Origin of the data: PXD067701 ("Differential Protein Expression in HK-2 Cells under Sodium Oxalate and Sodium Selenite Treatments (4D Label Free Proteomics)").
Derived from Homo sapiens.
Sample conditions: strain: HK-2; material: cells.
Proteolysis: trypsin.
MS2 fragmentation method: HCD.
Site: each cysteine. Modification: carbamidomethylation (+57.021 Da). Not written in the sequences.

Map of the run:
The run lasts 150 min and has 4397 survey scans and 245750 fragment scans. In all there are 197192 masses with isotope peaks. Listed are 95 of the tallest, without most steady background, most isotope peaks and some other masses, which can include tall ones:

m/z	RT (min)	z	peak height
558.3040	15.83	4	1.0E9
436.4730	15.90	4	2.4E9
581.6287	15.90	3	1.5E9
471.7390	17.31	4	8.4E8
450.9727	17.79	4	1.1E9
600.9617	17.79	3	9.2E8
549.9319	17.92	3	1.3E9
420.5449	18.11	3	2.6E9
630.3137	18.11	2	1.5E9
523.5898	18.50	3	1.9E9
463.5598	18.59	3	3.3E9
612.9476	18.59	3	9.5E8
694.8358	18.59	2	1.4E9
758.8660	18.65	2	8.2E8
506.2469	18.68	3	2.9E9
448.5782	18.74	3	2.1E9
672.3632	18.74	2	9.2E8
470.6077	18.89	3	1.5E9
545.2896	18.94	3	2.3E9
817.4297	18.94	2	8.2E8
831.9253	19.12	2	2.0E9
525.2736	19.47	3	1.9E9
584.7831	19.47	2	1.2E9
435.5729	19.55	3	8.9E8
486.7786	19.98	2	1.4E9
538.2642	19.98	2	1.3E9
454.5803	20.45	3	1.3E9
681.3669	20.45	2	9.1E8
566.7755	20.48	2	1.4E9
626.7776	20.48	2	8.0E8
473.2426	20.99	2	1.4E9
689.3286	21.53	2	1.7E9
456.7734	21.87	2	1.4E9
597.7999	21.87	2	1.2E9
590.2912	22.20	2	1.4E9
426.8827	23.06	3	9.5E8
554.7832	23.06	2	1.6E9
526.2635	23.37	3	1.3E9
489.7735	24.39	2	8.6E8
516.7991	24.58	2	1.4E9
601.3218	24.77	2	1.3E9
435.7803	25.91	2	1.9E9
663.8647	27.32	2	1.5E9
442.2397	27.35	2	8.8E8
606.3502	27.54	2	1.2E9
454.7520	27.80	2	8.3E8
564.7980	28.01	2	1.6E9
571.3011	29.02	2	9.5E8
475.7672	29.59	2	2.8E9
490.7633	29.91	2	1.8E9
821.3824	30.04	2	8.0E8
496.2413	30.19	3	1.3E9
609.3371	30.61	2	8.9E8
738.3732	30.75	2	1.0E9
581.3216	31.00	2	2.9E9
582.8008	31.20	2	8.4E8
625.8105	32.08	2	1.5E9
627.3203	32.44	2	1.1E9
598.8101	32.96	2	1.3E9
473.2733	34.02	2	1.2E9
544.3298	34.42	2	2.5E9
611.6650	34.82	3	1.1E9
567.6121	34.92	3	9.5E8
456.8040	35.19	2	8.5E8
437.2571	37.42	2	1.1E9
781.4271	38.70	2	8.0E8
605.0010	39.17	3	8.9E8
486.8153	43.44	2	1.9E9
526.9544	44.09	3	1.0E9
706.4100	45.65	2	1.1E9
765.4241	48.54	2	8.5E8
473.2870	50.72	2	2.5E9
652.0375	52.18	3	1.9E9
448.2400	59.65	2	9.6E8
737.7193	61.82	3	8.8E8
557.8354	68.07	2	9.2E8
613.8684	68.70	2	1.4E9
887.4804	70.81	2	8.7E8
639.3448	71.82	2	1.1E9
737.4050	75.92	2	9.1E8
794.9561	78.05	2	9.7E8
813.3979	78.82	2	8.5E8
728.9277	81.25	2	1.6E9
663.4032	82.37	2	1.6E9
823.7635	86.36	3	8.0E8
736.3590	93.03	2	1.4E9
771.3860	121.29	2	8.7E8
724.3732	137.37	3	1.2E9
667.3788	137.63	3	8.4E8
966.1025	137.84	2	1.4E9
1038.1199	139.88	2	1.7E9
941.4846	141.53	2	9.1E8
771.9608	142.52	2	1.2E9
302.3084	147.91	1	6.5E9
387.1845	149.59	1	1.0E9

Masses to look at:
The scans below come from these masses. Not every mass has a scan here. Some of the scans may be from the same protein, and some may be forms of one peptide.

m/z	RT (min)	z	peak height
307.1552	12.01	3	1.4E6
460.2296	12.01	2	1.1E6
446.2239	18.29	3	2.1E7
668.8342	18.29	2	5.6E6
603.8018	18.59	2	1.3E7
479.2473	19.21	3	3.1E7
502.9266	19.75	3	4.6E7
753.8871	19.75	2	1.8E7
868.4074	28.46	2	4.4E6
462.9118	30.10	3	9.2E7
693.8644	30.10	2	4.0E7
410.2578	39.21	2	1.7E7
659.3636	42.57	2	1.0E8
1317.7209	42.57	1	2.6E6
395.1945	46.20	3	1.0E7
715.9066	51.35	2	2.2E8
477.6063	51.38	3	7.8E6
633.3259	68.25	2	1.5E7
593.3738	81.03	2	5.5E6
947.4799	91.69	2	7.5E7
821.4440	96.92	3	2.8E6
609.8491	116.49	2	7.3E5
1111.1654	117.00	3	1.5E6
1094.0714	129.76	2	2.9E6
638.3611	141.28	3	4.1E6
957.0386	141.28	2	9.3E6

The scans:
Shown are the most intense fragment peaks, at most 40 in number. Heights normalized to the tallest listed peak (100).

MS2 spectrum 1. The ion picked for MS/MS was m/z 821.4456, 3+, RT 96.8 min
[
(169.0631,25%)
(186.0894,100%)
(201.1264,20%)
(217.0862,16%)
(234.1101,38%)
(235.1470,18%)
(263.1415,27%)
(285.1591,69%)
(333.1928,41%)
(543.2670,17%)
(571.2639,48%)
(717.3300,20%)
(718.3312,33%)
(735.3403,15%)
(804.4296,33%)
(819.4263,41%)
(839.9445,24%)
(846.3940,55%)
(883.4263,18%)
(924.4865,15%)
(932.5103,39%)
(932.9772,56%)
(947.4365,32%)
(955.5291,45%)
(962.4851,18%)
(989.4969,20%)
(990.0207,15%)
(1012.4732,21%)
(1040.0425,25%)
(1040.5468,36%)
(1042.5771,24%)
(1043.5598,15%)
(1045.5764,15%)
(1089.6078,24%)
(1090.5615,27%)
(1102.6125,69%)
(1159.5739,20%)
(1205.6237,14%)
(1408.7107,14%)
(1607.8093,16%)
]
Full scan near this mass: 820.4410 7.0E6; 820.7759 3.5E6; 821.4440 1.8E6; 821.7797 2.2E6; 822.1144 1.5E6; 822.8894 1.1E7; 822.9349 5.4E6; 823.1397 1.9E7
Annotation: 333.19 (y2+) | 955.53 (y8+) | 1042.58 (y9+) | 1408.71 (y13+) | 1607.81 (y16+) | 804.43 (y16++) | 839.94 (y17++) | 932.98 (y18++) | 989.50 (y19++) | 1040.04 (y20++) | 186.09 (b2+) | 285.16 (b3+) | 169.06 (b2-NH3+) | 1040.55 (y20++ isotope)
Assignment: GQVVTIWAAGAGATHSPPTDLVWK (probable, 90%)
Protein: Prelamin-A/C (LMNA, P02545)

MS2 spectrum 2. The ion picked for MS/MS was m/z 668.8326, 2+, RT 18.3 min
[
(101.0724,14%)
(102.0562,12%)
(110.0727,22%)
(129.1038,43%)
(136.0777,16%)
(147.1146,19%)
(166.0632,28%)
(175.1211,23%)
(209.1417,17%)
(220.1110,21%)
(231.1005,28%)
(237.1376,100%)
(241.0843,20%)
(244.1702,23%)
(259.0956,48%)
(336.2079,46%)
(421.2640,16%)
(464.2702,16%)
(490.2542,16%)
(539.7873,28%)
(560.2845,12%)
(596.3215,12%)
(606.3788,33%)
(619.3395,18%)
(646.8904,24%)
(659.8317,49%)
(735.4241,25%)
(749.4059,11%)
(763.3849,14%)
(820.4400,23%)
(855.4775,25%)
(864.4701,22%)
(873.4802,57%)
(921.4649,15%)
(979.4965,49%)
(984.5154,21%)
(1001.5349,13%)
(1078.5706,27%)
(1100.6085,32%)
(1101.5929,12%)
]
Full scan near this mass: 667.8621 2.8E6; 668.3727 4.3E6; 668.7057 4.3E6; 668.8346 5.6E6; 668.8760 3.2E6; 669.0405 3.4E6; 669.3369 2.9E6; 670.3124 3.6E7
Annotation: 175.12 (y1+) | 421.26 (y3+) | 606.38 (y5+) | 735.42 (y6+) | 864.47 (y7+) | 979.50 (y8+) | 490.25 (y8++) | 1078.57 (y9+) | 539.79 (y9++) | 259.10 (b2+) | 241.08 (b2-H2O+) | 102.06 (a1+) | 231.10 (a2+) | 659.83 (p-H2O++)
Assignment: EEVDEEGKFVR (secure, 99%)
Protein: Prelamin-A/C (LMNA, P02545)

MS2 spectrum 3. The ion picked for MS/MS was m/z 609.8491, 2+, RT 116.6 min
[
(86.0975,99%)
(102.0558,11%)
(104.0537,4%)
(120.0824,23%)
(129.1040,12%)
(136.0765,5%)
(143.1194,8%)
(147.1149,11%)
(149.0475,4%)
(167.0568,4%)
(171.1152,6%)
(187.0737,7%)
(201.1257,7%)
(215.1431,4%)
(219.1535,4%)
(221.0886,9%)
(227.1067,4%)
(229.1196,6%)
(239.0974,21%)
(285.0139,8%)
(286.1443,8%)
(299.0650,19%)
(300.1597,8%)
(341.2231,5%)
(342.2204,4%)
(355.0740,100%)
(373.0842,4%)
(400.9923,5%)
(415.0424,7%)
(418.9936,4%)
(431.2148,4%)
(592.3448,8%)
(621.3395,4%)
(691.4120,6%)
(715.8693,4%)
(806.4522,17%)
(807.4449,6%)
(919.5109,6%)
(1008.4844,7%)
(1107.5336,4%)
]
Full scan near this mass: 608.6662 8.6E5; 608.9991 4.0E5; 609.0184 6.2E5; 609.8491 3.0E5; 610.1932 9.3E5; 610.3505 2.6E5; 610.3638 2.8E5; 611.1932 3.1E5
Annotation: 147.11 (y1+) | 806.45 (y7+) | 187.07 (b2+) | 300.16 (b3+) | 129.10 (y1-H2O+) | 102.06 (a1+) | 143.12 (internal GL-CO) | 171.12 (internal GL) | 201.13 (internal LD-CO) | 229.12 (internal LD) | 86.10 (imm(L/I)) | 120.08 (imm(F))
Assignment: EGLLDVFQAVK (probable, 90%)
Protein: Receptor-type tyrosine-protein phosphatase epsilon (PTPRE, P23469)

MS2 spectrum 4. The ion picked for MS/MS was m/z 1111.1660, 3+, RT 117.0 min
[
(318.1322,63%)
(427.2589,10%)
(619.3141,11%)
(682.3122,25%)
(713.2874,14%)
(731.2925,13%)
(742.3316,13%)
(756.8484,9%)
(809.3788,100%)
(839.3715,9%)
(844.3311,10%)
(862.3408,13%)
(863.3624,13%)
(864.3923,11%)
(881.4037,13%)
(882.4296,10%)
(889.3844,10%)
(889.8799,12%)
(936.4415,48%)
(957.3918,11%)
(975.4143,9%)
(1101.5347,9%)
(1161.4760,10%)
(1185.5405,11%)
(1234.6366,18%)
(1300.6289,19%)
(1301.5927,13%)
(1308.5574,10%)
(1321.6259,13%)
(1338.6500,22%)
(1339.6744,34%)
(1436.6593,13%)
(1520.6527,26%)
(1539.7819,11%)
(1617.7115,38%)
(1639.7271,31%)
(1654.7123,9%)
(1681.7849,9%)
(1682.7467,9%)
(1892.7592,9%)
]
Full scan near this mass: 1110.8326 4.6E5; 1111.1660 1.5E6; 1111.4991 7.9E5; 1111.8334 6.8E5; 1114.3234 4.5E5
Annotation: 318.13 (y3+) | 742.33 (y7+) | 839.37 (y8+) | 936.44 (y9+) | 731.29 (b7+) | 862.34 (b8+) | 975.41 (b9+) | 1161.48 (b11+) | 1308.56 (b12+) | 713.29 (b7-H2O+) | 844.33 (b8-H2O+) | 957.39 (b9-H2O+) | 619.31 (internal PPPPTE)
Assignment: EQDDTAAMLADFIDCPP[Oxidation]DDEKPPPPTEPDS at M+2 (uncertain, 45%); EQDDTAAMLADFIDCP[Oxidation]PDDEKPPPPTEPDS at M+2 (uncertain, 40%)
Too few site-determining ions to place the modification firmly.
Protein: Proline-, glutamic acid- and leucine-rich protein 1 (PELP1, Q8IZL8)

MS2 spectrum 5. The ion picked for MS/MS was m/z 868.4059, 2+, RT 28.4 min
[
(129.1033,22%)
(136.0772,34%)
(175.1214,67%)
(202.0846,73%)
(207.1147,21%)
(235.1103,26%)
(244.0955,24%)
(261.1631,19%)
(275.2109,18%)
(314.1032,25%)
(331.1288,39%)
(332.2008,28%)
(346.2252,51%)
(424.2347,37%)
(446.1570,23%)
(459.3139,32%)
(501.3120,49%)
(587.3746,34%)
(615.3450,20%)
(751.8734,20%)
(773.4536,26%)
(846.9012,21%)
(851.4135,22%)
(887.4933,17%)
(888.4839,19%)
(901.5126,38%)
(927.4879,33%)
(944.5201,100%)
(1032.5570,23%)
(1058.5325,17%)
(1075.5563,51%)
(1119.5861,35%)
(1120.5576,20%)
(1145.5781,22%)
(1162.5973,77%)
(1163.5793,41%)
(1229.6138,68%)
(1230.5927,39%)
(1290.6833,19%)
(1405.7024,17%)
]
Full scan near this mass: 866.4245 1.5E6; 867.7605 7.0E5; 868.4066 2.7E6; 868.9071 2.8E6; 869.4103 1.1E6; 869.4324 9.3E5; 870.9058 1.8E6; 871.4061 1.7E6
Annotation: 175.12 (y1+) | 346.23 (y2+) | 459.31 (y3+) | 587.37 (y4+) | 773.45 (y5+) | 887.49 (y6+) | 944.52 (y7+) | 1075.56 (y8+) | 1162.60 (y9+) | 1405.70 (y11+) | 202.08 (b2+) | 331.13 (b3+) | 446.16 (b4+) | 927.49 (y7-NH3+) | 1058.53 (y8-NH3+) | 1145.58 (y9-NH3+) | 314.10 (b3-NH3+) | 244.10 (internal NE)
Assignment: SNEDQSMGNWQIK[Carbamyl]R (probable, 90%)
Protein: Prelamin-A/C (LMNA, P02545)

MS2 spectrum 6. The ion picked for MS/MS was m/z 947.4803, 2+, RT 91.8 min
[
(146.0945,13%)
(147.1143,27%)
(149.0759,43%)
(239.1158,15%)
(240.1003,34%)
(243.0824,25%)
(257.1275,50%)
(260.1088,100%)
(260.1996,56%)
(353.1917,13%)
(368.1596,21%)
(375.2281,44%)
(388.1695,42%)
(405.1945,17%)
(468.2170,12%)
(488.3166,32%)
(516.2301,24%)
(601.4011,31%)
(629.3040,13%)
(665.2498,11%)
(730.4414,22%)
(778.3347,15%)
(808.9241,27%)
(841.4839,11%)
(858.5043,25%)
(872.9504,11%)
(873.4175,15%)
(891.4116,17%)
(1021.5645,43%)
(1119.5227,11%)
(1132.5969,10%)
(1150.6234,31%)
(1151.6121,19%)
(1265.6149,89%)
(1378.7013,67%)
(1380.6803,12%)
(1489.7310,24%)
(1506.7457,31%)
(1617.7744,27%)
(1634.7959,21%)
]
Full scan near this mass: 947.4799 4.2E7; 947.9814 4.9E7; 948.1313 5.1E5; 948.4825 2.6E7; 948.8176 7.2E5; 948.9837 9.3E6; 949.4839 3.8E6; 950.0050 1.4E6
Annotation: 147.11 (y1+) | 260.20 (y2+) | 375.23 (y3+) | 488.32 (y4+) | 601.40 (y5+) | 730.44 (y6+) | 858.50 (y7+) | 1021.56 (y8+) | 1150.62 (y9+) | 1265.61 (y10+) | 1378.70 (y11+) | 260.11 (b2+) | 388.17 (b3+) | 516.23 (b4+) | 629.30 (b5+) | 841.48 (y7-NH3+) | 1132.60 (y9-H2O+) | 1489.73 (y12-NH3+) | 808.92 (y13-H2O++) | 872.95 (y14-H2O++) | 243.08 (b2-NH3+) | 257.13 (internal QQ)
Assignment: MQQQLDEYQELLDIK (secure, 99%)
Protein: Prelamin-A/C (LMNA, P02545)

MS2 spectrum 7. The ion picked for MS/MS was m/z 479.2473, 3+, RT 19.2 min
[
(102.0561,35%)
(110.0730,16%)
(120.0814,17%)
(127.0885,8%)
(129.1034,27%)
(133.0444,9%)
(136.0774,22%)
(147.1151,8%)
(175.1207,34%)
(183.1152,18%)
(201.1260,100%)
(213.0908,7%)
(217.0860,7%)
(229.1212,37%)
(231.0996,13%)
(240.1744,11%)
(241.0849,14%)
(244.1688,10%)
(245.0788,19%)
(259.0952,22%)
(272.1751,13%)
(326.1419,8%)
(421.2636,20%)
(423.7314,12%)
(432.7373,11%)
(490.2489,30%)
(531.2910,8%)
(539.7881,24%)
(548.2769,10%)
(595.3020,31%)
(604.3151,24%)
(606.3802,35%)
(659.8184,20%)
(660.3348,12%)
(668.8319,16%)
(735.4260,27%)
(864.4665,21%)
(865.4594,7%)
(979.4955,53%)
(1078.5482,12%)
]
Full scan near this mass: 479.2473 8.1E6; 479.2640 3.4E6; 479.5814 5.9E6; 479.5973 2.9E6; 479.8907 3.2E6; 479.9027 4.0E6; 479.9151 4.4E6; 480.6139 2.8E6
Compared with scan 2, the neutral mass is about 99.07 Da heavier. The peaks in common include scan 2's y1+, y3+, y5+, y6+, y7+, y8+, y8++ and y9++.
Annotation: 175.12 (y1+) | 421.26 (y3+) | 606.38 (y5+) | 735.43 (y6+) | 864.47 (y7+) | 432.74 (y7++) | 979.50 (y8+) | 490.25 (y8++) | 539.79 (y9++) | 604.32 (y10++) | 668.83 (y11++) | 229.12 (b2+) | 423.73 (y7-H2O++) | 595.30 (y10-H2O++) | 659.82 (y11-H2O++) | 201.13 (a2+) | 217.09 (internal DE-CO) | 231.10 (internal EE-CO) | 241.08 (internal EE-H2O) | 245.08 (internal DE) | 259.10 (internal EE) | 102.06 (imm(E)) | 120.08 (imm(F))
Assignment: VEEVDEEGKFVR (secure, 99%)
Protein: Prelamin-A/C (LMNA, P02545)

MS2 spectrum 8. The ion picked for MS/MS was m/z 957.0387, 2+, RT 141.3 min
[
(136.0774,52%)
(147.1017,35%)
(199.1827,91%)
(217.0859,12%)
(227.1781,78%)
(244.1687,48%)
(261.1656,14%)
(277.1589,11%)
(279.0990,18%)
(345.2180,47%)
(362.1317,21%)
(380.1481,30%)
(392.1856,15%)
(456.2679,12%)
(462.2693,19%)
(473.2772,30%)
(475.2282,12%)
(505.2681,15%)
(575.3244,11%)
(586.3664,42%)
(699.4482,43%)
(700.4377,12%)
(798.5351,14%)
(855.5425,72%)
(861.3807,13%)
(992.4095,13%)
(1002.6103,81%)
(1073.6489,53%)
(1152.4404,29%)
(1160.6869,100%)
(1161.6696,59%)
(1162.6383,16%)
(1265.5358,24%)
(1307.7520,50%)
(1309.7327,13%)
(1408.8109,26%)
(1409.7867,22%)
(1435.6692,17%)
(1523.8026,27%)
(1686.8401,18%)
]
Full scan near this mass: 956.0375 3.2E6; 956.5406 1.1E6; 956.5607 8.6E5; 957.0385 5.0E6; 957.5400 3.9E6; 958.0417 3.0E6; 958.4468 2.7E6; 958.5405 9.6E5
Annotation: 244.17 (y2+) | 345.22 (y3+) | 473.28 (y4+) | 586.37 (y5+) | 699.45 (y6+) | 855.54 (y8+) | 1002.61 (y9+) | 1073.65 (y10+) | 1160.69 (y11+) | 1307.75 (y12+) | 1408.81 (y13+) | 227.18 (b2+) | 505.27 (b4+) | 199.18 (a2+) | 217.09 (internal DT) | 277.16 (internal LY) | 279.10 (internal YD) | 380.15 (internal YDT) | 392.19 (internal LYD) | 136.08 (imm(Y))
Assignment: LLYDTFSAFGVILQTPK (secure, 99%)
Protein: Splicing factor 3B subunit 4 (SF3B4, Q15427)

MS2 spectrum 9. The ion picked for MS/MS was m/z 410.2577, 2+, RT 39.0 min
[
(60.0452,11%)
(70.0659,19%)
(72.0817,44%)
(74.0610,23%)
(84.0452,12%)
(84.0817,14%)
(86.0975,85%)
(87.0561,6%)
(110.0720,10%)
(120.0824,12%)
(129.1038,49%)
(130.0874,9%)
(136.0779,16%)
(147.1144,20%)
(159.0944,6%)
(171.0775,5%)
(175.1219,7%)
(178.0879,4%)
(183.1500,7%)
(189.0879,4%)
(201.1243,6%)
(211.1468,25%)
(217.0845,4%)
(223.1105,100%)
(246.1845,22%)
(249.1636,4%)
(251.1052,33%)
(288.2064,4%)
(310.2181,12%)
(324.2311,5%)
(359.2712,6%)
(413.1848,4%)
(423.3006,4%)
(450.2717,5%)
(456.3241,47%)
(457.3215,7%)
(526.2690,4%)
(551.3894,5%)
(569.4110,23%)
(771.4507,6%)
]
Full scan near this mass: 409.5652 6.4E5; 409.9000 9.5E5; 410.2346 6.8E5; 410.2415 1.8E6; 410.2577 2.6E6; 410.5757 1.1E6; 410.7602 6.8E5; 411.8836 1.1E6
Annotation: 147.11 (y1+) | 246.18 (y2+) | 359.27 (y3+) | 456.32 (y4+) | 569.41 (y5+) | 251.11 (b2+) | 129.10 (y1-H2O+) | 130.09 (y1-NH3+) | 60.05 (a1+) | 223.11 (a2+) | 183.15 (internal IP-CO) | 211.15 (internal IP) | 310.22 (internal PLV) | 324.23 (internal IPL) | 423.30 (internal IPLV) | 70.07 (imm(P)) | 72.08 (imm(V)) | 84.08 (imm(K-NH3)) | 86.10 (imm(L/I)) | 136.08 (imm(Y))
Assignment: SYIPLVK (secure, 99%)
Protein: Oxygen-dependent coproporphyrinogen-III oxidase, mitochondrial (CPOX, P36551)

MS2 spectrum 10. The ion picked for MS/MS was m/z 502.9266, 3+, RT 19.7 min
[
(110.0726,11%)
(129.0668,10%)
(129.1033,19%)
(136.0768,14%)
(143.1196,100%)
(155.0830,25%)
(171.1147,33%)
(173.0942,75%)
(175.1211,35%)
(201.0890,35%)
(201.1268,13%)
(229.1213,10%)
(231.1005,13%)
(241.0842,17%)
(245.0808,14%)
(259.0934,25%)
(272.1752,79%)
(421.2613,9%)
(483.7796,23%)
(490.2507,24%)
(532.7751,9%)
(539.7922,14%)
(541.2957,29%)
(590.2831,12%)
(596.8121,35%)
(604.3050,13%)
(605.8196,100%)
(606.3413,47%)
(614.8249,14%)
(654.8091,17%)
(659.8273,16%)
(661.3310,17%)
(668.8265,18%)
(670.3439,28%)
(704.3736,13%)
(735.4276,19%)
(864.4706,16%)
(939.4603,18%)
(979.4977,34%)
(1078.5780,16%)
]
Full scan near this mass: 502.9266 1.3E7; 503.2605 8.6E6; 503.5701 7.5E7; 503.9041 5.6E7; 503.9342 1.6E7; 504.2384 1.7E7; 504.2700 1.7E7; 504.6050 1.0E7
Against scan 7, the neutral mass is about 71.04 Da heavier. Recurring here: that scan's y3+, y6+, y7+, y8+, y8++, y9++, y10++ and y11++.
Annotation: 175.12 (y1+) | 421.26 (y3+) | 735.43 (y6+) | 864.47 (y7+) | 979.50 (y8+) | 490.25 (y8++) | 1078.58 (y9+) | 539.79 (y9++) | 604.31 (y10++) | 668.83 (y11++) | 171.11 (b2+) | 659.83 (y11-H2O++) | 143.12 (a2+)
Assignment: AVEEVDEEGKFVR (secure, 99%)
Protein: Prelamin-A/C (LMNA, P02545)

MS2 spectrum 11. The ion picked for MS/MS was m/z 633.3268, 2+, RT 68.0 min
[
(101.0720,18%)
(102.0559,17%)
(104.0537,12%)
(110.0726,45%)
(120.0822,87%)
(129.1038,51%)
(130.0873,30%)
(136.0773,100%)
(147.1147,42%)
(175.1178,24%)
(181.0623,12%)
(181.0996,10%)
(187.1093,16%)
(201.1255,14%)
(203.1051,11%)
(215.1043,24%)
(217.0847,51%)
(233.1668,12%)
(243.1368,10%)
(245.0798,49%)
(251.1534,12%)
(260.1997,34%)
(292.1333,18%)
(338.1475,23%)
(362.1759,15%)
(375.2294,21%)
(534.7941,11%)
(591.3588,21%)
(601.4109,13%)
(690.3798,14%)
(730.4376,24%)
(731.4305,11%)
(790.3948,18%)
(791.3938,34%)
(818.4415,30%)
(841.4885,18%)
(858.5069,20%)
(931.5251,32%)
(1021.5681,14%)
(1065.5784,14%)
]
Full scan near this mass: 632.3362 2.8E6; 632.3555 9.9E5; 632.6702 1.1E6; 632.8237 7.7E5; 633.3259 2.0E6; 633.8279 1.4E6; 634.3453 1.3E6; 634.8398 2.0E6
Compared with scan 6, the neutral mass is about 628.31 Da lighter. Recurring here: that scan's y1+, y2+, y3+, y6+, y7+ and y8+.
Annotation: 147.11 (y1+) | 260.20 (y2+) | 375.23 (y3+) | 730.44 (y6+) | 858.51 (y7+) | 1021.57 (y8+) | 245.08 (b2+) | 129.10 (y1-H2O+) | 130.09 (y1-NH3+) | 217.08 (a2+) | 101.07 (imm(Q)) | 102.06 (imm(E)) | 136.08 (imm(Y))
Assignment: DEYQELLDIK (secure, 99%)
Protein: Prelamin-A/C (LMNA, P02545)

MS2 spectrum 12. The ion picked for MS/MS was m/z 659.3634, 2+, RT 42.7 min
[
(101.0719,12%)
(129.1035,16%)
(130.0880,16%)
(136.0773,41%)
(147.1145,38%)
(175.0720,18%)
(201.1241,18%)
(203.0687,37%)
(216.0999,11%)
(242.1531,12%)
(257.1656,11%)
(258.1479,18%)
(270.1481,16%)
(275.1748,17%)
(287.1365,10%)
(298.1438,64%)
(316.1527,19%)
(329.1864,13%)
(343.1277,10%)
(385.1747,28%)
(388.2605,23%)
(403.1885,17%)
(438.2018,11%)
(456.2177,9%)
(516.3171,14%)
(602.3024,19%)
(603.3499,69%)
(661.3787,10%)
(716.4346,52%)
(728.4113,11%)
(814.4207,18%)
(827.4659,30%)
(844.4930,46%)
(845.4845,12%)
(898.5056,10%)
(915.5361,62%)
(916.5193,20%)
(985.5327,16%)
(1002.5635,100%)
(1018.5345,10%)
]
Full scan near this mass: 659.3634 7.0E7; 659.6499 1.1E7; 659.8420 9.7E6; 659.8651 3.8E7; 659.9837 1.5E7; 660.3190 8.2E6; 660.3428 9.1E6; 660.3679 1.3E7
Annotation: 147.11 (y1+) | 275.17 (y2+) | 388.26 (y3+) | 516.32 (y4+) | 603.35 (y5+) | 716.43 (y6+) | 844.49 (y7+) | 915.54 (y8+) | 1002.56 (y9+) | 203.07 (b2+) | 316.15 (b3+) | 403.19 (b4+) | 129.10 (y1-H2O+) | 130.09 (y1-NH3+) | 257.17 (y2-H2O+) | 258.15 (y2-NH3+) | 827.47 (y7-NH3+) | 898.51 (y8-NH3+) | 985.53 (y9-NH3+) | 298.14 (b3-H2O+) | 385.17 (b4-H2O+) | 456.22 (b5-H2O+) | 175.07 (a2+) | 201.12 (internal SL) | 216.10 (internal SQ) | 242.15 (internal QL) | 287.14 (internal SAQ) | 329.19 (internal QLS) | 101.07 (imm(Q))
Assignment: DSLSAQLSQLQK (secure, 99%)
Protein: Prelamin-A/C (LMNA, P02545)

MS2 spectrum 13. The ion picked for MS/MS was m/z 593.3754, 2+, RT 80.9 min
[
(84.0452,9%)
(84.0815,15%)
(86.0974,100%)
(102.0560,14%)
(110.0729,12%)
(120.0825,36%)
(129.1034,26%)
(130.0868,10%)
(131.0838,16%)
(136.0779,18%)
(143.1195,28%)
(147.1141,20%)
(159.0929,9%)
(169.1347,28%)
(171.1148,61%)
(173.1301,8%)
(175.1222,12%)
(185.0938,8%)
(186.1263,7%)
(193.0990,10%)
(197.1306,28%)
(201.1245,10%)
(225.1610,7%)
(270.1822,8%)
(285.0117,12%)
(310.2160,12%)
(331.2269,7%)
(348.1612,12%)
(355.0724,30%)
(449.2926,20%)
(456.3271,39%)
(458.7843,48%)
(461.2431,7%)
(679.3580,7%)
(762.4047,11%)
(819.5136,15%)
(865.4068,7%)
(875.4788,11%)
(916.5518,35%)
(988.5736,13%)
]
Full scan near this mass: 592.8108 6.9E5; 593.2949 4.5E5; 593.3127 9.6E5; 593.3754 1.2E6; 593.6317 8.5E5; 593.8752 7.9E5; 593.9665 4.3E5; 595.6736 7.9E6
Annotation: 147.11 (y1+) | 456.33 (y4+) | 819.51 (y7+) | 916.55 (y8+) | 458.78 (y8++) | 171.11 (b2+) | 270.18 (b3+) | 129.10 (y1-H2O+) | 130.09 (y1-NH3+) | 143.12 (a2+) | 169.13 (internal VP-CO) | 185.09 (internal PS) | 197.13 (internal VP) | 310.22 (internal PLV) | 348.16 (internal PSY) | 461.24 (internal PSYI) | 84.08 (imm(K-NH3)) | 86.10 (imm(L/I)) | 136.08 (imm(Y))
Assignment: AVVPSYIPLVK (secure, 99%)
Protein: Oxygen-dependent coproporphyrinogen-III oxidase, mitochondrial (CPOX, P36551)

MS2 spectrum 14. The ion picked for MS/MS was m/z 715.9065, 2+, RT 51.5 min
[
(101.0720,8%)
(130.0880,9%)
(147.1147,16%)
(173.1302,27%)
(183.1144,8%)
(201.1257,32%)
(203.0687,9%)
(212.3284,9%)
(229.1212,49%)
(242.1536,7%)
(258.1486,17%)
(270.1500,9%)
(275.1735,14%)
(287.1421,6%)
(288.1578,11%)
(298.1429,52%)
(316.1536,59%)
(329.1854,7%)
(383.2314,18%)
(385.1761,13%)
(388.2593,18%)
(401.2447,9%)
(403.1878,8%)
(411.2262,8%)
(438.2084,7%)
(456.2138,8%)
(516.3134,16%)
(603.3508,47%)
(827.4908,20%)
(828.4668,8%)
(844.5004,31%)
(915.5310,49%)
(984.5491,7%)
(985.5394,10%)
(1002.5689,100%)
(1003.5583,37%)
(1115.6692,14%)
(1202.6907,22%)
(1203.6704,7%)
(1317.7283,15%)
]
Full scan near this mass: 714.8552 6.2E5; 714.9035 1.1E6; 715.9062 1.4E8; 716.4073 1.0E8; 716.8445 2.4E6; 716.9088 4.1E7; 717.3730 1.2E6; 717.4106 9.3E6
Relative to scan 12, the neutral mass is about 113.09 Da heavier. The peaks in common include that scan's y1+, y2+, y3+, y4+, y5+, y7+, y8+ and y9+. Shifted by that mass: that scan's b2+ to 316.15 (b3+ here).
Annotation: 147.11 (y1+) | 275.17 (y2+) | 388.26 (y3+) | 516.31 (y4+) | 603.35 (y5+) | 844.50 (y7+) | 915.53 (y8+) | 1002.57 (y9+) | 1115.67 (y10+) | 1202.69 (y11+) | 1317.73 (y12+) | 229.12 (b2+) | 316.15 (b3+) | 828.47 (b8+) | 130.09 (y1-NH3+) | 258.15 (y2-NH3+) | 984.55 (y9-H2O+) | 985.54 (y9-NH3+) | 298.14 (b3-H2O+) | 411.23 (b4-H2O+) | 201.13 (a2+) | 288.16 (a3+) | 203.07 (internal DS) | 242.15 (internal QL) | 329.19 (internal QLS) | 403.19 (internal DSLS) | 101.07 (imm(Q))
Assignment: IDSLSAQLSQLQK (secure, 99%)
Protein: Prelamin-A/C (LMNA, P02545)

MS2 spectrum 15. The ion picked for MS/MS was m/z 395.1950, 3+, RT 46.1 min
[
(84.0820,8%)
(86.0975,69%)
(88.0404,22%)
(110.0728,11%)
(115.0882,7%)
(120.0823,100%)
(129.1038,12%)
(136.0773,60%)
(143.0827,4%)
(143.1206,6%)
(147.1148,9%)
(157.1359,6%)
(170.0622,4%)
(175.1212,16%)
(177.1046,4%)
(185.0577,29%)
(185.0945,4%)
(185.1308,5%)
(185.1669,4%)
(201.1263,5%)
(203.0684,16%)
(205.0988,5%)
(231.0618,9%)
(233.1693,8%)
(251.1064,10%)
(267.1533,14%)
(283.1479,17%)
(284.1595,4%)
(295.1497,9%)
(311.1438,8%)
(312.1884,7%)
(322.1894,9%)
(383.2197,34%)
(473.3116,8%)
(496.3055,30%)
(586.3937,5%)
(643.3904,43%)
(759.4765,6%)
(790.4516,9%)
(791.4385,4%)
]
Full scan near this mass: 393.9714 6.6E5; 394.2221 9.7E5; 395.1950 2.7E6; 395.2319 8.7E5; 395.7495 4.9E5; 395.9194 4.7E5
Annotation: 175.12 (y1+) | 383.22 (y3+) | 496.31 (y4+) | 322.19 (y5++) | 790.45 (y6+) | 231.06 (b2+) | 295.15 (y2-NH3+) | 88.04 (a1+) | 203.07 (a2+) | 157.14 (internal IA-CO) | 185.13 (internal IA) | 283.15 (internal YF-CO) | 311.14 (internal YF) | 86.10 (imm(L/I)) | 110.07 (imm(H)) | 120.08 (imm(F)) | 136.08 (imm(Y))
Assignment: DDYFFIAHR (secure, 99%)
Protein: Oxygen-dependent coproporphyrinogen-III oxidase, mitochondrial (CPOX, P36551)

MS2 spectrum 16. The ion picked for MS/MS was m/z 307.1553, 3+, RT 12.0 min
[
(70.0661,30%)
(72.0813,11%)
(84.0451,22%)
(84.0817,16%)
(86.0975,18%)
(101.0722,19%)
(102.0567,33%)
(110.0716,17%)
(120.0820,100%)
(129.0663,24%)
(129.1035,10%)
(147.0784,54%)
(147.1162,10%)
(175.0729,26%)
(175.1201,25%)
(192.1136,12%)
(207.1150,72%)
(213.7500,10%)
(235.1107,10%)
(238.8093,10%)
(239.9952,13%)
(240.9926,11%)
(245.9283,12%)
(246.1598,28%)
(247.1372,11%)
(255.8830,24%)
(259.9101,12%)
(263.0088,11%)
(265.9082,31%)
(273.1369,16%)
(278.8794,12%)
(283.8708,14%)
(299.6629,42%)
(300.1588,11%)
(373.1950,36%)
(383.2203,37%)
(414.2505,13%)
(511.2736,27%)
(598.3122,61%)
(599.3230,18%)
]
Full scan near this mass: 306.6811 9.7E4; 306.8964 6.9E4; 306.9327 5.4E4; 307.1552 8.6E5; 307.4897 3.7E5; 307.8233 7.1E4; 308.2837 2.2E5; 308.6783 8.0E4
Annotation: 175.12 (y1+) | 246.16 (y2+) | 383.22 (y3+) | 192.11 (y3++) | 511.27 (y4+) | 598.31 (y5+) | 299.66 (y5++) | 373.20 (y6++) | 175.07 (b2+) | 147.08 (a2+) | 207.12 (internal SF-CO) | 235.11 (internal SF) | 84.05 (imm(Q-NH3)) | 101.07 (imm(Q)) | 110.07 (imm(H)) | 120.08 (imm(F))
Assignment: SSFSQHAR (secure, 99%)
Protein: Prelamin-A/C (LMNA, P02545)

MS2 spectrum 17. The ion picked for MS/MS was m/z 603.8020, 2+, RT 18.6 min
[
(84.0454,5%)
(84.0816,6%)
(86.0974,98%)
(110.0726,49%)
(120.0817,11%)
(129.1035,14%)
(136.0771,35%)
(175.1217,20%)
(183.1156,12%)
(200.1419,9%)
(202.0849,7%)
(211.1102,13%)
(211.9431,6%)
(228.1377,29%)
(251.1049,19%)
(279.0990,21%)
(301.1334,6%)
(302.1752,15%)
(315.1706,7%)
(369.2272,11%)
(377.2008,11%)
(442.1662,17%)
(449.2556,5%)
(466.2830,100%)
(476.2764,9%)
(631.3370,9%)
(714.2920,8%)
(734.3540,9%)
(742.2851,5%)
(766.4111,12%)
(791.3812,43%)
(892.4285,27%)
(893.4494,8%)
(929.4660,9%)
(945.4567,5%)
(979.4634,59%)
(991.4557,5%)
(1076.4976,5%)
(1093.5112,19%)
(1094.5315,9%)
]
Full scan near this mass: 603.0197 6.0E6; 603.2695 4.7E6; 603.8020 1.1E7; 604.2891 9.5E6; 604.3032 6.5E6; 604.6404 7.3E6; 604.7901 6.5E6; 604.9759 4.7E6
Annotation: 175.12 (y1+) | 377.20 (y3+) | 476.28 (y4+) | 734.35 (y6+) | 791.38 (y7+) | 892.43 (y8+) | 979.46 (y9+) | 1093.51 (y10+) | 228.14 (b2+) | 315.17 (b3+) | 211.11 (b2-NH3+) | 200.14 (a2+) | 202.08 (internal NS) | 84.05 (imm(E-H2O)) | 86.10 (imm(L/I))
Assignment: INSTGEEVAMR (secure, 99%)
Protein: Prelamin-A/C (LMNA, P02545)

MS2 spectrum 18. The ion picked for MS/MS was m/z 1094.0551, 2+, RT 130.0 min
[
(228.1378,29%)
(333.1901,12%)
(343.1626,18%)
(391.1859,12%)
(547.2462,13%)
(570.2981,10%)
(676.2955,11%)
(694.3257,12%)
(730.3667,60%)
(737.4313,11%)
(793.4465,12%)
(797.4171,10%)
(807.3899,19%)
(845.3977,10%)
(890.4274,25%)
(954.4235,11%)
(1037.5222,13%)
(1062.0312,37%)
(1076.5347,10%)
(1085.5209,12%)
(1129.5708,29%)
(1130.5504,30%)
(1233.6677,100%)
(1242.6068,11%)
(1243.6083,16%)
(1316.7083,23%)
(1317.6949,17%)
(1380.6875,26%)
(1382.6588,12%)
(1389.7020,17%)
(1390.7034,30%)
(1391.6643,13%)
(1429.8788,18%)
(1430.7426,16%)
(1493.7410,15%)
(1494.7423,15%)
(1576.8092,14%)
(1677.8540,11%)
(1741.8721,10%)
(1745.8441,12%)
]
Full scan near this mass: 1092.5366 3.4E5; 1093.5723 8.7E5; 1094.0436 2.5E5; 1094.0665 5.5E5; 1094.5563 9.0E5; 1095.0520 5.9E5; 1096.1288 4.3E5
Annotation: 391.19 (y3+) | 730.37 (y6+) | 845.40 (y7+) | 1130.55 (y10+) | 1243.61 (y11+) | 1390.70 (y12+) | 1745.84 (y16+) | 228.14 (b2+) | 343.16 (b3+) | 570.30 (b6+) | 797.42 (b8+) | 1085.52 (p-NH3++)
Assignment: NLDVGANIFIGN[Deamidated]LDPEIDEK (probable, 85%)
Protein: Splicing factor 3B subunit 4 (SF3B4, Q15427)

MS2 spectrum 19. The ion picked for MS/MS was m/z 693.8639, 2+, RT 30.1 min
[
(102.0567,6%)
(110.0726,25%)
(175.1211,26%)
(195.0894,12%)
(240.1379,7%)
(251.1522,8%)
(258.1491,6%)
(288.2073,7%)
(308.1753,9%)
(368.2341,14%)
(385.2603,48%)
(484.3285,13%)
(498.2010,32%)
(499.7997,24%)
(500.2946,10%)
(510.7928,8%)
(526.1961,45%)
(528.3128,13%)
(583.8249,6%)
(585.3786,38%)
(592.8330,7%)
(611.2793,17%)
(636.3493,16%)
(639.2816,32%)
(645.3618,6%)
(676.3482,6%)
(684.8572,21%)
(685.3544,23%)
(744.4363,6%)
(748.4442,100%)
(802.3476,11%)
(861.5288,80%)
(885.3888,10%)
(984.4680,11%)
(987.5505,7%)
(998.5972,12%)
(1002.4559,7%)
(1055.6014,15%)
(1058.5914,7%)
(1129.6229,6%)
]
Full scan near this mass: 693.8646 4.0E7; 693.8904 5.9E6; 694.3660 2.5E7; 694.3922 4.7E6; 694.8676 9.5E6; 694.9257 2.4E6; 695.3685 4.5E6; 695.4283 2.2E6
Annotation: 175.12 (y1+) | 288.21 (y2+) | 385.26 (y3+) | 484.33 (y4+) | 585.38 (y5+) | 748.44 (y6+) | 861.53 (y7+) | 998.60 (y8+) | 499.80 (y8++) | 528.31 (y9++) | 592.83 (y10++) | 636.35 (y11++) | 526.20 (b5+) | 639.28 (b6+) | 802.35 (b7+) | 368.23 (y3-NH3+) | 583.82 (y10-H2O++) | 885.39 (b8-H2O+) | 498.20 (a5+) | 684.86 (p-H2O++) | 685.35 (p-NH3++) | 195.09 (internal GH) | 251.15 (internal HL) | 308.18 (internal GHL) | 102.06 (imm(E)) | 110.07 (imm(H))
Assignment: DSEGHLYTVPIR (secure, 99%)
Protein: Caveolin-1 (CAV1, Q03135)

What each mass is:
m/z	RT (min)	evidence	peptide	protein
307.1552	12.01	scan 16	SSFSQHAR	LMNA
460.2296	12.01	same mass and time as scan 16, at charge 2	SSFSQHAR	LMNA
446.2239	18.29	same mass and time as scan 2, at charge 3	EEVDEEGKFVR	LMNA
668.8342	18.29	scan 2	EEVDEEGKFVR	LMNA
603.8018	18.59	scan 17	INSTGEEVAMR	LMNA
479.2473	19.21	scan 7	VEEVDEEGKFVR	LMNA
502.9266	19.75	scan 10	AVEEVDEEGKFVR	LMNA
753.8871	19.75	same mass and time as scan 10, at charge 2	AVEEVDEEGKFVR	LMNA
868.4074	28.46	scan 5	SNEDQSMGNWQIK[Carbamyl]R	LMNA
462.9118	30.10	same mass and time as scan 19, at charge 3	DSEGHLYTVPIR	CAV1
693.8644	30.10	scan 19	DSEGHLYTVPIR	CAV1
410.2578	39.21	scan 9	SYIPLVK	CPOX
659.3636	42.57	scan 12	DSLSAQLSQLQK	LMNA
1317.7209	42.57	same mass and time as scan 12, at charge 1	DSLSAQLSQLQK	LMNA
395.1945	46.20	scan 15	DDYFFIAHR	CPOX
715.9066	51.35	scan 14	IDSLSAQLSQLQK	LMNA
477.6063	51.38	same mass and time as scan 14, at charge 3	IDSLSAQLSQLQK	LMNA
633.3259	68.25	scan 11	DEYQELLDIK	LMNA
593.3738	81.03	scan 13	AVVPSYIPLVK	CPOX
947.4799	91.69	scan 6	MQQQLDEYQELLDIK	LMNA
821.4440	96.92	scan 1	GQVVTIWAAGAGATHSPPTDLVWK	LMNA
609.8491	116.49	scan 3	EGLLDVFQAVK	PTPRE
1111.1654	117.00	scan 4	EQDDTAAMLADFIDCPP[Oxidation]DDEKPPPPTEPDS at M+2 (site uncertain)	PELP1
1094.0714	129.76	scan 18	NLDVGANIFIGN[Deamidated]LDPEIDEK	SF3B4
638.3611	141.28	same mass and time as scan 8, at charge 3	LLYDTFSAFGVILQTPK	SF3B4
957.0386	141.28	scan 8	LLYDTFSAFGVILQTPK	SF3B4

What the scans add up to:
- Scans 1, 2, 5, 6, 7, 10, 11, 12, 14, 16 and 17: 11 peptides of Prelamin-A/C (LMNA, P02545). These scans cover residues 299-311, 352-366, 428-435, 441-453, 458-471, 492-515 and 531-541 of its 664 residues.
- Scans 8 and 18: 2 peptides of Splicing factor 3B subunit 4 (SF3B4, Q15427). These scans cover residues 95-131 of its 424 residues.
- Scans 9, 13 and 15: 3 peptides of Oxygen-dependent coproporphyrinogen-III oxidase, mitochondrial (CPOX, P36551). These scans cover residues 320-328 and 360-370 of its 454 residues.